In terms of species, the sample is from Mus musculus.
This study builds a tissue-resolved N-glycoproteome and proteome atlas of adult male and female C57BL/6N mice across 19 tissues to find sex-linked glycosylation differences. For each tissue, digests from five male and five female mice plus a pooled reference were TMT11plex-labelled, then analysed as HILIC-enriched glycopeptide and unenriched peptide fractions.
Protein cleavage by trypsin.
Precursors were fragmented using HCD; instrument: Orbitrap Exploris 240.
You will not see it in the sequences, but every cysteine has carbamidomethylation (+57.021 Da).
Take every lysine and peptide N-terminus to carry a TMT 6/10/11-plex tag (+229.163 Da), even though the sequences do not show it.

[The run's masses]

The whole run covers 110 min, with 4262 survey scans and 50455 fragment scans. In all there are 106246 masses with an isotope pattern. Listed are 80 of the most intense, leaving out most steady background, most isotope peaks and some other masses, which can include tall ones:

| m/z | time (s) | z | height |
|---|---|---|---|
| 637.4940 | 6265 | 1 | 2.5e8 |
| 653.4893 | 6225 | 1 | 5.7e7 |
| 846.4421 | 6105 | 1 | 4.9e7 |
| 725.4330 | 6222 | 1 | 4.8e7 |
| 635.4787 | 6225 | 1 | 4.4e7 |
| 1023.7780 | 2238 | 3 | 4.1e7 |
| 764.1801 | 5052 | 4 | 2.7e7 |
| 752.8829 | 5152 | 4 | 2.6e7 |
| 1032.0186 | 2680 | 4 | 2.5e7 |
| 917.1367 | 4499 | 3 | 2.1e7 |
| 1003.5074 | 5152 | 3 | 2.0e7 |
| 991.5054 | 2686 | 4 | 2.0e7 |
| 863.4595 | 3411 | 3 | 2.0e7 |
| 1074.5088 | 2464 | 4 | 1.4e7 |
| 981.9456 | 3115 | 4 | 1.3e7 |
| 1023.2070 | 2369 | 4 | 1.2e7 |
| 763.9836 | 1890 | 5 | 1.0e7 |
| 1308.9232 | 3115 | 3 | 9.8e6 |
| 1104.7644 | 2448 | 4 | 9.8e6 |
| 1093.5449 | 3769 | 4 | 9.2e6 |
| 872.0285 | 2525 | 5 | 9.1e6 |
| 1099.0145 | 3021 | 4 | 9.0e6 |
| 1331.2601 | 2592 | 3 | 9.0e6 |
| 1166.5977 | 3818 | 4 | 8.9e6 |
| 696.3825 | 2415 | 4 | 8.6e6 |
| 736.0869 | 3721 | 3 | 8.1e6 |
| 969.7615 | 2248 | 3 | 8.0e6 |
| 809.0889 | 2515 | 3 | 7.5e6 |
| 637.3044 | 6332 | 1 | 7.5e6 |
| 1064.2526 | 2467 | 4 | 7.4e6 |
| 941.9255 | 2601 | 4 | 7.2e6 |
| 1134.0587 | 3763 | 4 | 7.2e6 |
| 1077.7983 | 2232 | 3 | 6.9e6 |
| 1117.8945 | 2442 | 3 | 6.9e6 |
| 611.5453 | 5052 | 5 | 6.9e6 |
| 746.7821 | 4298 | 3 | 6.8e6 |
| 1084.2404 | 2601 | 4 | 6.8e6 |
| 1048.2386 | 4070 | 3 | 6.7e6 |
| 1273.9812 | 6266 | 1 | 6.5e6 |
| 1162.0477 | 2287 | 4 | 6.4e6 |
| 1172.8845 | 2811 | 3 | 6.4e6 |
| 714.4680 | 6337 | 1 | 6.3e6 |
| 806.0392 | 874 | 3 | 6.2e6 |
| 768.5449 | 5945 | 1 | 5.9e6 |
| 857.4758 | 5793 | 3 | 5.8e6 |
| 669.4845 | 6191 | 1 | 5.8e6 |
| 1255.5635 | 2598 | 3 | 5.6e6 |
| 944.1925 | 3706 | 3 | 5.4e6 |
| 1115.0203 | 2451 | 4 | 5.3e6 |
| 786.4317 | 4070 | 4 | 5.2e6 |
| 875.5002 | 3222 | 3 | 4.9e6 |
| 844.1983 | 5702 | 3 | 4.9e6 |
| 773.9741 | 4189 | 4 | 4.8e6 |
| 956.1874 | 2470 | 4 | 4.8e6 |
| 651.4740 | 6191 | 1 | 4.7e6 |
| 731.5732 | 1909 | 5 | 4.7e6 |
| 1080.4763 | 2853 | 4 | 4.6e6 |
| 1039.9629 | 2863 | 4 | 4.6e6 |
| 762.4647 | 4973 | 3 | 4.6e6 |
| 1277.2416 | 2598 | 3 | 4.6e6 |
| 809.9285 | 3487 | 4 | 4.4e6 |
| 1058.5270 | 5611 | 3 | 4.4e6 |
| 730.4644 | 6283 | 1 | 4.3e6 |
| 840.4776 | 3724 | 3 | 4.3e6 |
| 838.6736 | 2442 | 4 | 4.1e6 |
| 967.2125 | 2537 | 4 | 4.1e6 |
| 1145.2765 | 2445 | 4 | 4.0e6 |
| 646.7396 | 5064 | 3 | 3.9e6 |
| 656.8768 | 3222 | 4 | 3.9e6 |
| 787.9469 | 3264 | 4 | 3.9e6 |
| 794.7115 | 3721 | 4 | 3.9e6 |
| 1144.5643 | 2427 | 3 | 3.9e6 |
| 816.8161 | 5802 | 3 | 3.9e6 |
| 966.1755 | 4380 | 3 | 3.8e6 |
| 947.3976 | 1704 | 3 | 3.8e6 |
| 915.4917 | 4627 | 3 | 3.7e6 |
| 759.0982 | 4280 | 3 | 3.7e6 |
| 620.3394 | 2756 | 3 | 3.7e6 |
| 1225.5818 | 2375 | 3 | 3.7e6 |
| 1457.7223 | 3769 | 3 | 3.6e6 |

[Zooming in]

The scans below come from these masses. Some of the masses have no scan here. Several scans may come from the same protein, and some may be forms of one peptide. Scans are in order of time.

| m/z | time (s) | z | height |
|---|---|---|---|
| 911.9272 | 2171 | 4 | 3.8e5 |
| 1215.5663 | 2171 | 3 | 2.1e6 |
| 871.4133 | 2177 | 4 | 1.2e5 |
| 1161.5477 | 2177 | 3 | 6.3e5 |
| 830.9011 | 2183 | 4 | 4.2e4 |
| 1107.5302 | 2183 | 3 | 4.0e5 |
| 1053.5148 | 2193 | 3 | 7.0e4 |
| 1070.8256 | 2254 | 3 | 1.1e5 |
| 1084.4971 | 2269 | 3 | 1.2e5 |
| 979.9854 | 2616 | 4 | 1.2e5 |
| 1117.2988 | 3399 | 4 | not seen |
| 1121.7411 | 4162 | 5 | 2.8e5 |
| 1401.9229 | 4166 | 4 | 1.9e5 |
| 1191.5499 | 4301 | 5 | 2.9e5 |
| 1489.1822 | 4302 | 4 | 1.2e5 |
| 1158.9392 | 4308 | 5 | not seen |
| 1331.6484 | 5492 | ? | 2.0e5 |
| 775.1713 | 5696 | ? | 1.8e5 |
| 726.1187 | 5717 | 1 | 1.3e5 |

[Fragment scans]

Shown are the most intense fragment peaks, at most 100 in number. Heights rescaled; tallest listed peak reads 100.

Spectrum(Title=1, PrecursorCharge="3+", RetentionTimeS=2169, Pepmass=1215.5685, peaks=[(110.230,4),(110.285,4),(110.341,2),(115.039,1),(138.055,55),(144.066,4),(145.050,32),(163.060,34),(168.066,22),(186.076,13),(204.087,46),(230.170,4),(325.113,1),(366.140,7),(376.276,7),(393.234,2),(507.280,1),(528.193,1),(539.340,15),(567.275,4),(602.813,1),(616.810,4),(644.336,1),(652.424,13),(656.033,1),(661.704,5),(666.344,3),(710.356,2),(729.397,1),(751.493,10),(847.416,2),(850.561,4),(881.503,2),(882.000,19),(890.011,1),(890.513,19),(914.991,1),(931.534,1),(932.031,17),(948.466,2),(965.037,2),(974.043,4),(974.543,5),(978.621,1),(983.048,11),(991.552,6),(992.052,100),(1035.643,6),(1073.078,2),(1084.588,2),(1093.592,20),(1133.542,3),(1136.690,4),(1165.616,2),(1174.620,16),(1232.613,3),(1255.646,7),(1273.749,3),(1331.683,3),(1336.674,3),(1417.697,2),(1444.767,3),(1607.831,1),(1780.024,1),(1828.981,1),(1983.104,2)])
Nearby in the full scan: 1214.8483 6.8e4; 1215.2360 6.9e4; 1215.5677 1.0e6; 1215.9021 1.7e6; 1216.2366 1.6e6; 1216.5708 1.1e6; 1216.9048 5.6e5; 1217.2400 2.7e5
Possible sequences:
1. YNHTGQVVIYK plus an N-glycan near 1865 Da; its composition is open - 0.90
Fragment assignments:
- 138.06: HexNAc fragment
- 144.07: HexNAc fragment
- 168.07: HexNAc-2H2O
- 186.08: HexNAc-H2O
- 204.09: HexNAc
- 230.17: intact tag
- 366.14: HexHexNAc
- 376.28: y1
- 393.23: b1
- 507.28: b2
- 528.19: Hex2HexNAc
- 539.34: y2
- 644.34: b3
- 652.42: y3
- 661.70: Y1+++
- 729.40: Y2+++
- 751.49: y4
- 850.56: y5
- 890.51: Y0++
- 978.62: y6
- 992.05: Y1++
- 1035.64: y7
- 1093.59: Y2++
- 1136.69: y8
- 1174.62: Y3++
- 1255.65: Y4++
- 1273.75: y9
- 1336.67: Y5++
- 1780.02: Y0
- 1983.10: Y1

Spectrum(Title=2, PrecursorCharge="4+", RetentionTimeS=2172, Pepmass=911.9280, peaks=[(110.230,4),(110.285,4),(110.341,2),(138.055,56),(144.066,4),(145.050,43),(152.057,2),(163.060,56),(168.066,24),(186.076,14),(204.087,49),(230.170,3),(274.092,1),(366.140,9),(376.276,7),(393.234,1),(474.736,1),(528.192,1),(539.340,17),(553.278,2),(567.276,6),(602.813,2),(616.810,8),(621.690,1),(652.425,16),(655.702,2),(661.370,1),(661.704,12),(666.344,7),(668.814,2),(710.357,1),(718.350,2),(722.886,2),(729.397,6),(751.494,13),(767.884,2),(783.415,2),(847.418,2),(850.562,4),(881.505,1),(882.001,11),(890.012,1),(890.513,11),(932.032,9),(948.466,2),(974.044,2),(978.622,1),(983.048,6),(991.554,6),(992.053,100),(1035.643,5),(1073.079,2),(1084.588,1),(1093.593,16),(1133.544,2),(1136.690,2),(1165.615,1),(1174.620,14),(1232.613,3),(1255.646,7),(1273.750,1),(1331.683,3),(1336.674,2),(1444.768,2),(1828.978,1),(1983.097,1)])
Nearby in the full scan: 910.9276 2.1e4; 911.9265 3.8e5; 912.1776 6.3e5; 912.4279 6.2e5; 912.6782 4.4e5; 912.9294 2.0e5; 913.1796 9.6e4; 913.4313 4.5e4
Possible sequences:
1. YNHTGQVVIYK plus an N-glycan near 1865 Da; its composition is open - 0.90
Fragment assignments:
- 138.06: HexNAc fragment
- 144.07: HexNAc fragment
- 168.07: HexNAc-2H2O
- 186.08: HexNAc-H2O
- 204.09: HexNAc
- 230.17: intact tag
- 366.14: HexHexNAc
- 376.28: y1
- 393.23: b1
- 528.19: Hex2HexNAc
- 539.34: y2
- 652.43: y3
- 661.70: Y1+++
- 729.40: Y2+++
- 751.49: y4
- 783.42: Y3+++
- 850.56: y5
- 890.51: Y0++
- 978.62: y6
- 992.05: Y1++
- 1035.64: y7
- 1093.59: Y2++
- 1136.69: y8
- 1174.62: Y3++
- 1255.65: Y4++
- 1273.75: y9
- 1336.67: Y5++
- 1983.10: Y1

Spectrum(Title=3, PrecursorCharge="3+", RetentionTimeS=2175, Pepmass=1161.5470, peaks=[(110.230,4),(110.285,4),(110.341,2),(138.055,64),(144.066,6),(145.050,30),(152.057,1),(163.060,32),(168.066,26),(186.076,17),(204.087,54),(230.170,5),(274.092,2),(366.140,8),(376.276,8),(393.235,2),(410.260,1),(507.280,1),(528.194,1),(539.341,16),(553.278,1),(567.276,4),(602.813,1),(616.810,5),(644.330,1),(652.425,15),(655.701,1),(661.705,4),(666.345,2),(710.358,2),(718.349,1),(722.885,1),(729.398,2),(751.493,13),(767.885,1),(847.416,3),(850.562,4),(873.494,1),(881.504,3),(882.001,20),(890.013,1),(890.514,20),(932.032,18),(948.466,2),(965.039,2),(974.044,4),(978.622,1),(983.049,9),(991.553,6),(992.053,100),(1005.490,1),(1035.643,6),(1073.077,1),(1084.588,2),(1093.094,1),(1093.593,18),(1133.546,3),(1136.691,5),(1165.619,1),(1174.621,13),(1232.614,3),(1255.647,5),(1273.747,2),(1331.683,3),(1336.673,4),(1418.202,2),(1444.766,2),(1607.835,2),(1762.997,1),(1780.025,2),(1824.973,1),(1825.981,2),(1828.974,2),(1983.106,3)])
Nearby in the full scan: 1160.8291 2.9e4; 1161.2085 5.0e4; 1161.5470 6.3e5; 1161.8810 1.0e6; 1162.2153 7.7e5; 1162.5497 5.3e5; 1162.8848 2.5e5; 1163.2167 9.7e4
Possible sequences:
1. YNHTGQVVIYK carrying about 1703 Da of N-glycan of unsettled composition - 0.90
Fragment assignments:
- 138.06: HexNAc fragment
- 144.07: HexNAc fragment
- 168.07: HexNAc-2H2O
- 186.08: HexNAc-H2O
- 204.09: HexNAc
- 230.17: intact tag
- 366.14: HexHexNAc
- 376.28: y1
- 393.24: b1
- 507.28: b2
- 528.19: Hex2HexNAc
- 539.34: y2
- 652.43: y3
- 661.71: Y1+++
- 729.40: Y2+++
- 751.49: y4
- 850.56: y5
- 890.51: Y0++
- 978.62: y6
- 992.05: Y1++
- 1035.64: y7
- 1093.59: Y2++
- 1136.69: y8
- 1174.62: Y3++
- 1255.65: Y4++
- 1273.75: y9
- 1336.67: Y5++
- 1780.03: Y0
- 1983.11: Y1

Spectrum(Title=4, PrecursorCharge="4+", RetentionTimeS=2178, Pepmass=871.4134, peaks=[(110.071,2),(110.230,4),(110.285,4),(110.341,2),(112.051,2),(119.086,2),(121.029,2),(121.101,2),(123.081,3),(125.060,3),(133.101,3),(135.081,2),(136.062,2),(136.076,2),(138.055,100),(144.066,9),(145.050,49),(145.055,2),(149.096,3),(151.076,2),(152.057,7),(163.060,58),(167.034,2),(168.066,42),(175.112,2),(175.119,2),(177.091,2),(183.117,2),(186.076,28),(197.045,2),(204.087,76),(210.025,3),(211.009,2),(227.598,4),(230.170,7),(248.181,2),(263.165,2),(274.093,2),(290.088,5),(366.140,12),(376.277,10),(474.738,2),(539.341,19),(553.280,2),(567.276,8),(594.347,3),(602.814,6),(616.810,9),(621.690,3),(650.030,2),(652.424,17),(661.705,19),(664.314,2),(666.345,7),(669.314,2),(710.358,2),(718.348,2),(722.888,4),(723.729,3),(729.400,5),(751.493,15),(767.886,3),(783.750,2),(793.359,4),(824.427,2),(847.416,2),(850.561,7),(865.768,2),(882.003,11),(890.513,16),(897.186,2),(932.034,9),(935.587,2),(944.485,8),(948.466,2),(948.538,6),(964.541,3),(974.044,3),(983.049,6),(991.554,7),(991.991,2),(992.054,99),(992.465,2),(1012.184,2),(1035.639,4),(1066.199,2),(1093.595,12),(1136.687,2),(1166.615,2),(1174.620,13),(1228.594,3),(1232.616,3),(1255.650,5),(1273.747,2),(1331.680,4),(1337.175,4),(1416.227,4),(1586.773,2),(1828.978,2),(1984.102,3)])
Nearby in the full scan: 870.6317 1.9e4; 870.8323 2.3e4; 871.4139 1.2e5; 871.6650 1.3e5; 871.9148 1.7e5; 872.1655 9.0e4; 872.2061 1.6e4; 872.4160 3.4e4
Possible sequences:
1. YNHTGQVVIYK plus an N-glycan near 1703 Da; its composition is open - 0.90
Fragment assignments:
- 110.07: immonium H
- 136.08: immonium Y
- 138.06: HexNAc fragment
- 144.07: HexNAc fragment
- 168.07: HexNAc-2H2O
- 186.08: HexNAc-H2O
- 204.09: HexNAc
- 230.17: intact tag
- 366.14: HexHexNAc
- 376.28: y1
- 539.34: y2
- 652.42: y3
- 661.71: Y1+++
- 729.40: Y2+++
- 751.49: y4
- 850.56: y5
- 890.51: Y0++
- 992.05: Y1++
- 1035.64: y7
- 1093.60: Y2++
- 1136.69: y8
- 1174.62: Y3++
- 1255.65: Y4++
- 1273.75: y9

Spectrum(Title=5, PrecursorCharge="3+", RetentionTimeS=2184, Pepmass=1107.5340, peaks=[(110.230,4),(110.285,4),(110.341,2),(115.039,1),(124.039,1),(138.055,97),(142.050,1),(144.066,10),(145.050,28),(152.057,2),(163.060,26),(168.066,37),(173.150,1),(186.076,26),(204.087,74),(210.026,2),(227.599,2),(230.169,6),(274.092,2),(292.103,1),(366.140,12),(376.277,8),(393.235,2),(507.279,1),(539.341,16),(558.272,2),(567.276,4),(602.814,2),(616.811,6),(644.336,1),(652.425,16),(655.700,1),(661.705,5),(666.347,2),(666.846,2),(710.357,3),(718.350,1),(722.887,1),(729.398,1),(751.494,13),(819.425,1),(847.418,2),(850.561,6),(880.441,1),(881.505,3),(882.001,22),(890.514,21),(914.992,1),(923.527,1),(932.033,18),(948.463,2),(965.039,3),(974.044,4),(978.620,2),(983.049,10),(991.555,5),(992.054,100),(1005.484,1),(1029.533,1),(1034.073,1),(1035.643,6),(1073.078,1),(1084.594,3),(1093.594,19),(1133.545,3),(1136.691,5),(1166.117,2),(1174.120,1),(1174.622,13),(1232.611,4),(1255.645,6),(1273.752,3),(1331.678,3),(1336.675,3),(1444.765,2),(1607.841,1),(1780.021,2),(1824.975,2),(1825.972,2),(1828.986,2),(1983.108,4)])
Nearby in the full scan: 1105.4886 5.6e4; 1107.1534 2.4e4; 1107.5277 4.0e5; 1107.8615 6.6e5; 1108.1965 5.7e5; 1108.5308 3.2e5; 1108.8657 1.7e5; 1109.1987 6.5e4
Possible sequences:
1. YNHTGQVVIYK, glycosylated (about 1541 Da of glycan, composition uncertain) - 0.90
Fragment assignments:
- 138.06: HexNAc fragment
- 144.07: HexNAc fragment
- 168.07: HexNAc-2H2O
- 186.08: HexNAc-H2O
- 204.09: HexNAc
- 230.17: intact tag
- 366.14: HexHexNAc
- 376.28: y1
- 393.24: b1
- 507.28: b2
- 539.34: y2
- 644.34: b3
- 652.43: y3
- 661.71: Y1+++
- 729.40: Y2+++
- 751.49: y4
- 850.56: y5
- 890.51: Y0++
- 978.62: y6
- 992.05: Y1++
- 1029.53: b7
- 1035.64: y7
- 1093.59: Y2++
- 1136.69: y8
- 1174.62: Y3++
- 1255.65: Y4++
- 1273.75: y9
- 1336.68: Y5++
- 1780.02: Y0
- 1983.11: Y1

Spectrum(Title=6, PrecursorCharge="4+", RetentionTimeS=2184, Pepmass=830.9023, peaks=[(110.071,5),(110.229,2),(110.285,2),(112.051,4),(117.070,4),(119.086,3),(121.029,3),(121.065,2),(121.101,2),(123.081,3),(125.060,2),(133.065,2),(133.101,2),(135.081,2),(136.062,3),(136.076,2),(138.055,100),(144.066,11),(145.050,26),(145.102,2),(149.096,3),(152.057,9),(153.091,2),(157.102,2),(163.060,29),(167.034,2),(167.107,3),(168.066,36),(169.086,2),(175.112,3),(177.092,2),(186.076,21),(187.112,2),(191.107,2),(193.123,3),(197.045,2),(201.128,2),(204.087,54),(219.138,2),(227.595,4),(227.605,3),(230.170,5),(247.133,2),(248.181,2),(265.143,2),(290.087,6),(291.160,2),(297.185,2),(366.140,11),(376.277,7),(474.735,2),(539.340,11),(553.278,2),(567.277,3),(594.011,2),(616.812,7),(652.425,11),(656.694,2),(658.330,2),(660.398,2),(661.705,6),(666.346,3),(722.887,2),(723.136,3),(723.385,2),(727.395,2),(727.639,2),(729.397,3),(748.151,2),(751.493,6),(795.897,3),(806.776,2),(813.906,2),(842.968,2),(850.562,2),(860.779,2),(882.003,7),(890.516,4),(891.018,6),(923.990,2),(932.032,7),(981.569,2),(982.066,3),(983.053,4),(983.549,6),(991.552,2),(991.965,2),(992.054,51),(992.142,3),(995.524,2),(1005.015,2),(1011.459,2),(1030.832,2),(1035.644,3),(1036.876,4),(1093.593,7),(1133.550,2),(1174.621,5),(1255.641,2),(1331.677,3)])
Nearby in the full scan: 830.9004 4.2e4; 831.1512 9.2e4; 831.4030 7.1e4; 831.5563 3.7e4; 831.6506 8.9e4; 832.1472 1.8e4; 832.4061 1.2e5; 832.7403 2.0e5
Possible sequences:
1. YNHTGQVVIYK, glycosylated (about 1541 Da of glycan, composition uncertain) - 0.90
Fragment assignments:
- 110.07: immonium H
- 136.08: immonium Y
- 138.06: HexNAc fragment
- 144.07: HexNAc fragment
- 168.07: HexNAc-2H2O
- 186.08: HexNAc-H2O
- 204.09: HexNAc
- 230.17: intact tag
- 366.14: HexHexNAc
- 376.28: y1
- 539.34: y2
- 594.01: Y0+++
- 652.43: y3
- 661.71: Y1+++
- 729.40: Y2+++
- 751.49: y4
- 850.56: y5
- 890.52: Y0++
- 891.02: Y0++ 13C
- 992.05: Y1++
- 1035.64: y7
- 1093.59: Y2++
- 1174.62: Y3++
- 1255.64: Y4++

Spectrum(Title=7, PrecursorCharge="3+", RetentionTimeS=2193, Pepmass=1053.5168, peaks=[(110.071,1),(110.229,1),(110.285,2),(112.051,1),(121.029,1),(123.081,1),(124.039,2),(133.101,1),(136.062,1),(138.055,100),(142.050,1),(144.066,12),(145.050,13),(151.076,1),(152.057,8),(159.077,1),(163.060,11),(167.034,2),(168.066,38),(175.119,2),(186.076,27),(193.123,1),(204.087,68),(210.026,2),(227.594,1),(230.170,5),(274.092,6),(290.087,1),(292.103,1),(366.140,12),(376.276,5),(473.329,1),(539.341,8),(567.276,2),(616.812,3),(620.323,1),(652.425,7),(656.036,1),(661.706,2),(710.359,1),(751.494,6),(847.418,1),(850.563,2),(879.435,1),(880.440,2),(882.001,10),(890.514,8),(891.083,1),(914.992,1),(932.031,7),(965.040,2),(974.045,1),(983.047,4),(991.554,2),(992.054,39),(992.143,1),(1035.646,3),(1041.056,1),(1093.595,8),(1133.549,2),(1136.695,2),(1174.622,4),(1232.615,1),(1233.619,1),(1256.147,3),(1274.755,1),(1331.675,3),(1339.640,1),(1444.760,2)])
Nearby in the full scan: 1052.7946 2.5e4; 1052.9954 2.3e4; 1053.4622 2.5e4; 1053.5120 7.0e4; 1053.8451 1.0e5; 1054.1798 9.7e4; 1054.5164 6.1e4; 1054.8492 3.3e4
Possible sequences:
1. YNHTGQVVIYK carrying about 1379 Da of N-glycan of unsettled composition - 0.90
Fragment assignments:
- 110.07: immonium H
- 138.06: HexNAc fragment
- 144.07: HexNAc fragment
- 159.08: int. TG
- 168.07: HexNAc-2H2O
- 186.08: HexNAc-H2O
- 204.09: HexNAc
- 230.17: intact tag
- 366.14: HexHexNAc
- 376.28: y1
- 539.34: y2
- 652.43: y3
- 661.71: Y1+++
- 751.49: y4
- 850.56: y5
- 890.51: Y0++
- 992.05: Y1++
- 1035.65: y7
- 1093.60: Y2++
- 1136.70: y8
- 1174.62: Y3++

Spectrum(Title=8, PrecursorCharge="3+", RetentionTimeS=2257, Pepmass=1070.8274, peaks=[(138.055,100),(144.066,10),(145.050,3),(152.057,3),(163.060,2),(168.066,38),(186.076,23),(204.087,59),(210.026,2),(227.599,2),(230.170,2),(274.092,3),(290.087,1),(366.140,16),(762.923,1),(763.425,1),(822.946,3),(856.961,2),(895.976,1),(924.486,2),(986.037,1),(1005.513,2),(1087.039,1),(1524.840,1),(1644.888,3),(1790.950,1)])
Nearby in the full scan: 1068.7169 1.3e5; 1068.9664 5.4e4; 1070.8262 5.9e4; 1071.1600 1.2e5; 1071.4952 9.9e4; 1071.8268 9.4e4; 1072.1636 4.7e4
Possible sequences: no peptide assigned

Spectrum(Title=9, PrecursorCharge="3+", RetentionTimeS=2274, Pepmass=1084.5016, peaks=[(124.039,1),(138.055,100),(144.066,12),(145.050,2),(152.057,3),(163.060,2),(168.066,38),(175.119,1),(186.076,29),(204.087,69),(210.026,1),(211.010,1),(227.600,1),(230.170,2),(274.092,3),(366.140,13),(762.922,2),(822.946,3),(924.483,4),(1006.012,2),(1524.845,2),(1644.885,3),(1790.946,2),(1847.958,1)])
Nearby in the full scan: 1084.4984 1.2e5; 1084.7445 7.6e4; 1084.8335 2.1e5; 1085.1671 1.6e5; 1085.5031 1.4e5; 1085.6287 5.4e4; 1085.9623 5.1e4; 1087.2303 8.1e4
Possible sequences: unknown

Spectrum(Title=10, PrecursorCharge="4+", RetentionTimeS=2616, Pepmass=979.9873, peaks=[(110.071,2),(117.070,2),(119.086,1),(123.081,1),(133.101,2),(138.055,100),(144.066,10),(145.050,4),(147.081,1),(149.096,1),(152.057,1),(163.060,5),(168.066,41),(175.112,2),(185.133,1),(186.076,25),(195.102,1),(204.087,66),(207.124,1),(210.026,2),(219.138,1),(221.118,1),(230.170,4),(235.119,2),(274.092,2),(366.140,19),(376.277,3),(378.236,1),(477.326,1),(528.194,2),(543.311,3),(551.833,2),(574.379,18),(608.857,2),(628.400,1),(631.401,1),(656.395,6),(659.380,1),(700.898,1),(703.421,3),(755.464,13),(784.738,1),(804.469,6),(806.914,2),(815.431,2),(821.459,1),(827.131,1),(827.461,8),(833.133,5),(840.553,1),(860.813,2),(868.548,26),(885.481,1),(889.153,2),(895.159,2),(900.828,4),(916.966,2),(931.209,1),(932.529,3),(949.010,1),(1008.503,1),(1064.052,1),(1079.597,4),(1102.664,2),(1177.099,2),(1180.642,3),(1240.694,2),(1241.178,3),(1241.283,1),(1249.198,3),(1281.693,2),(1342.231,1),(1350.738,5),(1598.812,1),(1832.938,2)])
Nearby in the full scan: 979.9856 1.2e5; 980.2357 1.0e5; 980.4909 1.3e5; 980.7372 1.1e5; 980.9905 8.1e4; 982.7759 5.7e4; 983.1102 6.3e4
Possible sequences:
1. ANQIVIPHNTTFQTEPTK plus an N-glycan near 1420 Da; its composition is open - 0.90
Fragment assignments:
- 110.07: immonium H
- 138.06: HexNAc fragment
- 144.07: HexNAc fragment
- 168.07: HexNAc-2H2O
- 186.08: HexNAc-H2O
- 204.09: HexNAc
- 207.12: int. PH-CO
- 230.17: intact tag
- 235.12: int. PH
- 366.14: HexHexNAc
- 376.28: y1
- 477.33: y2
- 528.19: Hex2HexNAc
- 543.31: b3
- 551.83: b8++
- 574.38: y3
- 608.86: b9++
- 628.40: a4
- 656.40: b4
- 659.38: b10++
- 700.90: b11-H2O++
- 703.42: y4
- 755.46: b5
- 804.47: y5
- 806.91: y12-NH3++
- 815.43: y12++
- 833.13: Y0+++
- 840.55: a6
- 868.55: b6
- 900.83: Y1+++
- 932.53: y6
- 1079.60: y7
- 1102.66: b8
- 1180.64: y8
- 1249.20: Y0++
- 1281.69: y9
- 1350.74: Y1++

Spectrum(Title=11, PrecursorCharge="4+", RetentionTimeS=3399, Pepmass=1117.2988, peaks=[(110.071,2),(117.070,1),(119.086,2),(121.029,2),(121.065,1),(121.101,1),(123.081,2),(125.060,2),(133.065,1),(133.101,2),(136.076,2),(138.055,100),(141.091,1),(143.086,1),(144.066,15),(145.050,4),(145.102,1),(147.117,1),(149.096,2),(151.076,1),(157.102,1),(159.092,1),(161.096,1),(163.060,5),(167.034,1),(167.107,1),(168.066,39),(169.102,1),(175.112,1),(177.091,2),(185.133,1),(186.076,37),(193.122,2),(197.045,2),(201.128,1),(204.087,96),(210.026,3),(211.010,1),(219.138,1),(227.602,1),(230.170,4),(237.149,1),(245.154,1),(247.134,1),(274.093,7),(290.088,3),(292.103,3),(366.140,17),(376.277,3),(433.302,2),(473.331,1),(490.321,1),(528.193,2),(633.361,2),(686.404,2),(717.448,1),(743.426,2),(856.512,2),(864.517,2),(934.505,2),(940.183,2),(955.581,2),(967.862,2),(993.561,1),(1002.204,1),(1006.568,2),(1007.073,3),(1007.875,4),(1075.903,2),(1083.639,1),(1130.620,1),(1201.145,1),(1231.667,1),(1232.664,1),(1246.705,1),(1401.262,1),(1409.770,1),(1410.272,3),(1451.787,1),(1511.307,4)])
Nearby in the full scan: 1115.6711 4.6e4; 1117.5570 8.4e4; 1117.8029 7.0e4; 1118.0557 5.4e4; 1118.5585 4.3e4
Possible sequences:
1. QTQVGIVQYGANVTHEFNLNK carrying about 1648 Da of N-glycan of unsettled composition - 0.90
Fragment assignments:
- 110.07: immonium H
- 136.08: immonium Y
- 138.06: HexNAc fragment
- 144.07: HexNAc fragment
- 168.07: HexNAc-2H2O
- 186.08: HexNAc-H2O
- 204.09: HexNAc
- 230.17: intact tag
- 237.15: y2-NH3++
- 366.14: HexHexNAc
- 376.28: y1
- 490.32: y2
- 528.19: Hex2HexNAc
- 686.40: b4
- 717.45: y4
- 743.43: b5
- 856.51: b6
- 864.52: y5
- 940.18: Y0+++
- 955.58: b7
- 993.56: y6
- 1007.88: Y1+++
- 1083.64: b8
- 1130.62: y7
- 1231.67: y8
- 1232.66: y8 13C
- 1246.71: b9
- 1409.77: Y0++
- 1410.27: Y0++ 13C
- 1511.31: Y1++

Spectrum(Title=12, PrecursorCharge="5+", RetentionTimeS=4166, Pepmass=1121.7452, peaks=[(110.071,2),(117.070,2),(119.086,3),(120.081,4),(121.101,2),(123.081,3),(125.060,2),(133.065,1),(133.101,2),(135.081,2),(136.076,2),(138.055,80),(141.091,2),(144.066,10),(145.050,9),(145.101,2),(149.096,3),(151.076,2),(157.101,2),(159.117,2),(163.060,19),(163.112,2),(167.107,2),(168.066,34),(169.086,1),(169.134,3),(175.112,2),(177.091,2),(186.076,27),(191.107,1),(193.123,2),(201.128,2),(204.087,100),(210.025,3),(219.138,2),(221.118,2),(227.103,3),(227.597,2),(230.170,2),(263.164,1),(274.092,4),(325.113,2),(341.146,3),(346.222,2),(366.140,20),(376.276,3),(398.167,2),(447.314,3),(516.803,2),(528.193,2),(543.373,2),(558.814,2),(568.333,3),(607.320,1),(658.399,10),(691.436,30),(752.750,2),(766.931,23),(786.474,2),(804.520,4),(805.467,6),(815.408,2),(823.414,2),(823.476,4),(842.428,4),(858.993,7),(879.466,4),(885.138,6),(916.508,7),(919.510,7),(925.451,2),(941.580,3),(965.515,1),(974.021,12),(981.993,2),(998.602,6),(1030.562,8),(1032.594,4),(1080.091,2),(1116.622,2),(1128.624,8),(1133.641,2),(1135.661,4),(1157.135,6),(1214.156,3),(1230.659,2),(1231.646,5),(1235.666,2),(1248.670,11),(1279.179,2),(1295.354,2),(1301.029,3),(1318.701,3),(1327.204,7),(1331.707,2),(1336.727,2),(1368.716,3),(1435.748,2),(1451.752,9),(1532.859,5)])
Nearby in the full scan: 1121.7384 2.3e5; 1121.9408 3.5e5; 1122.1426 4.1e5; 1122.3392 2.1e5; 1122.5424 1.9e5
Possible sequences:
1. VTLDFNLTDPENGPVLDDALPNSVHGHIPFAK with an N-glycan of about 1703 Da, composition not settled, taking the precursor as the M+1 isotope peak - 0.90
Fragment assignments:
- 110.07: immonium H
- 120.08: immonium F
- 138.06: HexNAc fragment
- 144.07: HexNAc fragment
- 168.07: HexNAc-2H2O
- 186.08: HexNAc-H2O
- 204.09: HexNAc
- 227.10: int. PE
- 230.17: intact tag
- 341.15: int. PEN
- 346.22: y4++
- 366.14: HexHexNAc
- 376.28: y1
- 398.17: int. PENG
- 447.31: y2
- 528.19: Hex2HexNAc
- 543.37: b3
- 568.33: y8++
- 658.40: b4
- 691.44: y4
- 752.75: y19+++
- 766.93: y12++
- 804.52: y5
- 805.47: b5
- 823.48: y13++
- 858.99: y14++
- 885.14: y23+++
- 916.51: y15++
- 919.51: b6
- 941.58: y6
- 965.52: y16-NH3++
- 974.02: y16++
- 998.60: y7
- 1030.56: y17++
- 1032.59: b7
- 1080.09: y18++
- 1116.62: b8-NH3
- 1128.62: y19++
- 1133.64: b8
- 1135.66: y8
- 1157.14: y20++
- 1214.16: y21++
- 1230.66: b9-H2O
- 1231.65: b9-NH3
- 1248.67: b9
- 1301.03: Y0+++
- 1318.70: y23-NH3++
- 1327.20: y23++
- 1368.72: Y1+++
- 1532.86: y12

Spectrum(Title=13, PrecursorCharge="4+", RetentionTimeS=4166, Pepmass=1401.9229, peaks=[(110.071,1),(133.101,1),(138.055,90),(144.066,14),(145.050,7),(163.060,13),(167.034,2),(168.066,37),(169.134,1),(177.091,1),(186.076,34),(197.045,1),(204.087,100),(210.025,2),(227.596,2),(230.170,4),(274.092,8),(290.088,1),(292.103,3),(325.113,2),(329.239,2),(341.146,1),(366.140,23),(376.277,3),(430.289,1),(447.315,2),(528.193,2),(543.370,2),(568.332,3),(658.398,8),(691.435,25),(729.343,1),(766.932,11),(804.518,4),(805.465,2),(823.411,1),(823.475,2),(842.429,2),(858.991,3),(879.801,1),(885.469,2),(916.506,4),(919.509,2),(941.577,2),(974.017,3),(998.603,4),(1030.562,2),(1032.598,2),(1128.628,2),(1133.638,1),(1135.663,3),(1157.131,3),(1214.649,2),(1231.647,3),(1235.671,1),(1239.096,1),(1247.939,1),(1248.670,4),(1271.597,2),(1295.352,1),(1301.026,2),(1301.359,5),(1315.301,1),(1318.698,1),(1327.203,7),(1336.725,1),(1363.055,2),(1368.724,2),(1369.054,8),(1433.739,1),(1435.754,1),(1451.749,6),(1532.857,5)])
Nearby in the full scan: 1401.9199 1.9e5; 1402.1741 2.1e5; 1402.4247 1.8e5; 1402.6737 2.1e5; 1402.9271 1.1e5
Possible sequences:
1. VTLDFNLTDPENGPVLDDALPNSVHGHIPFAK carrying about 1703 Da of N-glycan of unsettled composition, taking the precursor as the M+1 isotope peak - 0.90
Fragment assignments:
- 110.07: immonium H
- 138.06: HexNAc fragment
- 144.07: HexNAc fragment
- 168.07: HexNAc-2H2O
- 186.08: HexNAc-H2O
- 204.09: HexNAc
- 230.17: intact tag
- 329.24: b1
- 341.15: int. PEN
- 366.14: HexHexNAc
- 376.28: y1
- 430.29: b2
- 447.32: y2
- 528.19: Hex2HexNAc
- 543.37: b3
- 568.33: y8++
- 658.40: b4
- 691.44: y4
- 766.93: y12++
- 804.52: y5
- 805.47: b5
- 823.48: y13++
- 858.99: y14++
- 916.51: y15++
- 919.51: b6
- 941.58: y6
- 974.02: y16++
- 998.60: y7
- 1030.56: y17++
- 1032.60: b7
- 1128.63: y19++
- 1133.64: b8
- 1135.66: y8
- 1157.13: y20++
- 1231.65: b9-NH3
- 1248.67: b9
- 1301.03: Y0+++
- 1301.36: Y0+++ 13C
- 1318.70: y23-NH3++
- 1327.20: y23++
- 1368.72: Y1+++
- 1369.05: Y1+++ 13C
- 1532.86: y12

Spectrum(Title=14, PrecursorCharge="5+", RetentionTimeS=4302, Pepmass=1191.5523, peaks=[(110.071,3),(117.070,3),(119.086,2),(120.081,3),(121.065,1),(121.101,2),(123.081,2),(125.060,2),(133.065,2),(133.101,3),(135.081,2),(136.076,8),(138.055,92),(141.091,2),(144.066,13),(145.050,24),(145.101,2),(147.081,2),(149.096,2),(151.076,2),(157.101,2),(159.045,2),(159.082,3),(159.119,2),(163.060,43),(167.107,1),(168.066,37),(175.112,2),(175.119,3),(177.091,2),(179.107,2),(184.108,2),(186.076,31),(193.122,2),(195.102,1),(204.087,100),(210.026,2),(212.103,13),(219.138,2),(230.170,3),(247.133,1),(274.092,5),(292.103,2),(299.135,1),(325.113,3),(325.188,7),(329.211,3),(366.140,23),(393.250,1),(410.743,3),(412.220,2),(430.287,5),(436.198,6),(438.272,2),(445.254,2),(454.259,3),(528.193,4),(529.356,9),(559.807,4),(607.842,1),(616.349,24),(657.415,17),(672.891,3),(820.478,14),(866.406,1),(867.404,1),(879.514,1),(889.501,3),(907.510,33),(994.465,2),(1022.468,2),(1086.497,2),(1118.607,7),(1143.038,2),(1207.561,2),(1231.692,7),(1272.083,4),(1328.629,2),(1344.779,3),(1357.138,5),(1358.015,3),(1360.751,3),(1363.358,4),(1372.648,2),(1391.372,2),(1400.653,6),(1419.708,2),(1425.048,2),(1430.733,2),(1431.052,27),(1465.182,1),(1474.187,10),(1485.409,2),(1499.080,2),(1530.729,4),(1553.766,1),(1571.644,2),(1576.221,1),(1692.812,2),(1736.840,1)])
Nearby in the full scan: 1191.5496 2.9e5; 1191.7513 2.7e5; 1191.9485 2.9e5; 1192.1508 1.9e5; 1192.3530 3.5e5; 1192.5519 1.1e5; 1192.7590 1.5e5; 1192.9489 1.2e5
Possible sequences:
1. TVVQYSPNLIFSGIEEIQKDSCESNQNITCR plus an N-glycan near 1865 Da; its composition is open, taking the precursor as the M+1 isotope peak - 0.90
Fragment assignments:
- 120.08: immonium F
- 136.08: immonium Y
- 138.06: HexNAc fragment
- 144.07: HexNAc fragment
- 168.07: HexNAc-2H2O
- 175.12: y1
- 184.11: int. PN-CO
- 186.08: HexNAc-H2O
- 204.09: HexNAc
- 212.10: int. PN
- 230.17: intact tag
- 299.14: int. SPN
- 325.19: int. PNL
- 366.14: HexHexNAc
- 412.22: int. SPNL
- 430.29: b2
- 436.20: y3
- 438.27: int. PNLI
- 528.19: Hex2HexNAc
- 529.36: b3
- 657.42: b4
- 820.48: b5
- 866.41: y20+++
- 879.51: a6
- 889.50: b6-H2O
- 907.51: b6
- 1118.61: b8
- 1231.69: b9
- 1344.78: b10
- 1360.75: b20++
- 1363.36: Y0+++
- 1372.65: y21++
- 1431.05: Y1+++

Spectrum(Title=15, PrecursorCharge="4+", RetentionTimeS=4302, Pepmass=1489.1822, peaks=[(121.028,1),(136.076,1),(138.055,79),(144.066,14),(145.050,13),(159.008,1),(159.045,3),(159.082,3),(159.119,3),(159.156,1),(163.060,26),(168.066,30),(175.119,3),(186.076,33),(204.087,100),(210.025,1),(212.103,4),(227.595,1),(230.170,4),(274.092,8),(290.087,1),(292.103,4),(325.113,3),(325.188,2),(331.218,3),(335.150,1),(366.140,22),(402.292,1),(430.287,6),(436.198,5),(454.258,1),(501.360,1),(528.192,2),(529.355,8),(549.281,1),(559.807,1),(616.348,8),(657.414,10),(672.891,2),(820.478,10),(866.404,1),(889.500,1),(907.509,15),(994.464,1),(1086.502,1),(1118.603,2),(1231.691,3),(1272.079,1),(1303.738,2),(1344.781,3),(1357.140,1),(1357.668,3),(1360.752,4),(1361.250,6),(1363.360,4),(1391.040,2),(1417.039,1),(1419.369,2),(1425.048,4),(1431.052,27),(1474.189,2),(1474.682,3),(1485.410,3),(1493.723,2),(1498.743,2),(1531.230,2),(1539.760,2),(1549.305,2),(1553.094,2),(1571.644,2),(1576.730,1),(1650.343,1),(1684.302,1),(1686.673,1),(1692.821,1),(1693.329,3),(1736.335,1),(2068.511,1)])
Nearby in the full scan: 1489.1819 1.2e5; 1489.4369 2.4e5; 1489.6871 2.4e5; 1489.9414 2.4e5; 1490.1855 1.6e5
Possible sequences:
1. TVVQYSPNLIFSGIEEIQKDSCESNQNITCR, glycosylated (about 1865 Da of glycan, composition uncertain), taking the precursor as the M+1 isotope peak - 0.90
Fragment assignments:
- 136.08: immonium Y
- 138.06: HexNAc fragment
- 144.07: HexNAc fragment
- 168.07: HexNAc-2H2O
- 175.12: y1
- 186.08: HexNAc-H2O
- 204.09: HexNAc
- 212.10: int. PN
- 230.17: intact tag
- 325.19: int. PNL
- 331.22: b1
- 335.15: y2
- 366.14: HexHexNAc
- 402.29: a2
- 430.29: b2
- 436.20: y3
- 501.36: a3
- 528.19: Hex2HexNAc
- 529.36: b3
- 549.28: y4
- 657.41: b4
- 820.48: b5
- 866.40: y20+++
- 889.50: b6-H2O
- 907.51: b6
- 1118.60: b8
- 1231.69: b9
- 1344.78: b10
- 1360.75: b20++
- 1361.25: b20++ 13C
- 1363.36: Y0+++
- 1431.05: Y1+++
- 1498.74: Y2+++

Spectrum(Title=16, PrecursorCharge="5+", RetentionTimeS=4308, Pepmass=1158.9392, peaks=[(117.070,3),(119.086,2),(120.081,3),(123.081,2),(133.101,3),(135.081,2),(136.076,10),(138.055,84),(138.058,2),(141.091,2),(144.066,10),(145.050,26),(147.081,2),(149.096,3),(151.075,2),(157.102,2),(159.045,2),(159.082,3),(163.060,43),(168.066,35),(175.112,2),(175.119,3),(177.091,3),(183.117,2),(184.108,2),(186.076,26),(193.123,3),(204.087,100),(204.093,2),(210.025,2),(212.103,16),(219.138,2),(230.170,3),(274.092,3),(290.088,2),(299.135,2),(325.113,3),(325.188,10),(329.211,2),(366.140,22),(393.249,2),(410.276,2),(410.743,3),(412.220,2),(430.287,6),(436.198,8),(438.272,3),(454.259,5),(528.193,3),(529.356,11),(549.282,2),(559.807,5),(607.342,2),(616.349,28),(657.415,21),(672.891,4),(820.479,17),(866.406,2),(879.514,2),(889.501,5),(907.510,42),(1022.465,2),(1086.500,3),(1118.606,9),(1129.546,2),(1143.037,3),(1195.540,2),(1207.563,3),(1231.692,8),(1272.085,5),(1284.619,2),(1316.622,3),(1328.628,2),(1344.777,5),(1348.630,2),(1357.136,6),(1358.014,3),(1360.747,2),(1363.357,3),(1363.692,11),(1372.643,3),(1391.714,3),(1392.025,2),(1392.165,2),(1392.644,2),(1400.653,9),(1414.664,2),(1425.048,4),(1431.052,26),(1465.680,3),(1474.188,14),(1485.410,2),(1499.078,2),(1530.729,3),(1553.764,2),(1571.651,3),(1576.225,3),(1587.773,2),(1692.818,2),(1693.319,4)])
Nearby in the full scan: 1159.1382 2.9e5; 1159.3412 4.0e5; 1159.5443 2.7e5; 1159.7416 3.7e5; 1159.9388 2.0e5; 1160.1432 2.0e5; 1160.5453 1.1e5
Possible sequences:
1. TVVQYSPNLIFSGIEEIQKDSCESNQN[+1702.5813]ITCR - 0.90
Fragment assignments:
- 120.08: immonium F
- 136.08: immonium Y
- 138.06: HexNAc fragment
- 144.07: HexNAc fragment
- 168.07: HexNAc-2H2O
- 175.12: y1
- 184.11: int. PN-CO
- 186.08: HexNAc-H2O
- 204.09: HexNAc
- 212.10: int. PN
- 230.17: intact tag
- 299.14: int. SPN
- 325.19: int. PNL
- 366.14: HexHexNAc
- 412.22: int. SPNL
- 430.29: b2
- 436.20: y3
- 438.27: int. PNLI
- 528.19: Hex2HexNAc
- 529.36: b3
- 549.28: y4
- 657.42: b4
- 820.48: b5
- 866.41: y20+++
- 879.51: a6
- 889.50: b6-H2O
- 907.51: b6
- 1118.61: b8
- 1231.69: b9
- 1344.78: b10
- 1360.75: b20++
- 1363.36: Y0+++
- 1363.69: Y0+++ 13C
- 1372.64: y21++
- 1431.05: Y1+++

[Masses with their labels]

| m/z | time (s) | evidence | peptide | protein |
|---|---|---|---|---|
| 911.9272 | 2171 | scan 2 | YNHTGQVVIYK plus an N-glycan near 1865 Da; its composition is open | Itga1 |
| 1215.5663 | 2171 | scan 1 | YNHTGQVVIYK with an N-glycan of about 1865 Da, composition not settled | Itga1 |
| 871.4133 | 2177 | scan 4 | YNHTGQVVIYK plus an N-glycan near 1703 Da; its composition is open | Itga1 |
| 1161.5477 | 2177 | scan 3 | YNHTGQVVIYK with an N-glycan of about 1703 Da, composition not settled | Itga1 |
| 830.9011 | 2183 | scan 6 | YNHTGQVVIYK, glycosylated (about 1541 Da of glycan, composition uncertain) | Itga1 |
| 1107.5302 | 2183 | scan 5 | YNHTGQVVIYK plus an N-glycan near 1541 Da; its composition is open | Itga1 |
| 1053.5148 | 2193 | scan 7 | YNHTGQVVIYK carrying about 1379 Da of N-glycan of unsettled composition | Itga1 |
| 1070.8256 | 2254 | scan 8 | unknown | - |
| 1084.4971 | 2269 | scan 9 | unknown | - |
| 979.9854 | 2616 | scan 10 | ANQIVIPHNTTFQTEPTK, glycosylated (about 1420 Da of glycan, composition uncertain) | Itga1 |
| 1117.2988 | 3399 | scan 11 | QTQVGIVQYGANVTHEFNLNK plus an N-glycan near 1648 Da; its composition is open | Itga1 |
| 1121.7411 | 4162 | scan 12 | VTLDFNLTDPENGPVLDDALPNSVHGHIPFAK, glycosylated (about 1703 Da of glycan, composition uncertain), taking the precursor as the M+1 isotope peak | Itga1 |
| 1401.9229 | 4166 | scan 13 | VTLDFNLTDPENGPVLDDALPNSVHGHIPFAK carrying about 1703 Da of N-glycan of unsettled composition, taking the precursor as the M+1 isotope peak | Itga1 |
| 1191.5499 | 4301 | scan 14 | TVVQYSPNLIFSGIEEIQKDSCESNQNITCR carrying about 1865 Da of N-glycan of unsettled composition, taking the precursor as the M+1 isotope peak | Itga1 |
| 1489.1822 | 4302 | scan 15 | TVVQYSPNLIFSGIEEIQKDSCESNQNITCR with an N-glycan of about 1865 Da, composition not settled, taking the precursor as the M+1 isotope peak | Itga1 |
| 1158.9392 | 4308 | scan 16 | TVVQYSPNLIFSGIEEIQKDSCESNQN[+1702.5813]ITCR | Itga1 |
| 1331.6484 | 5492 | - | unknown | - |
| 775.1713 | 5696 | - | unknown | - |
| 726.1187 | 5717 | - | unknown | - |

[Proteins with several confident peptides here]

- Scans 1, 2, 3, 4, 5, 6, 7, 10, 11, 12, 13, 14, 15 and 16: 5 peptides of Integrin alpha-1 (Itga1, Q3V3R4). These scans cover residues 206-226, 410-427, 458-468, 774-805 and 856-886 of its 1179 residues.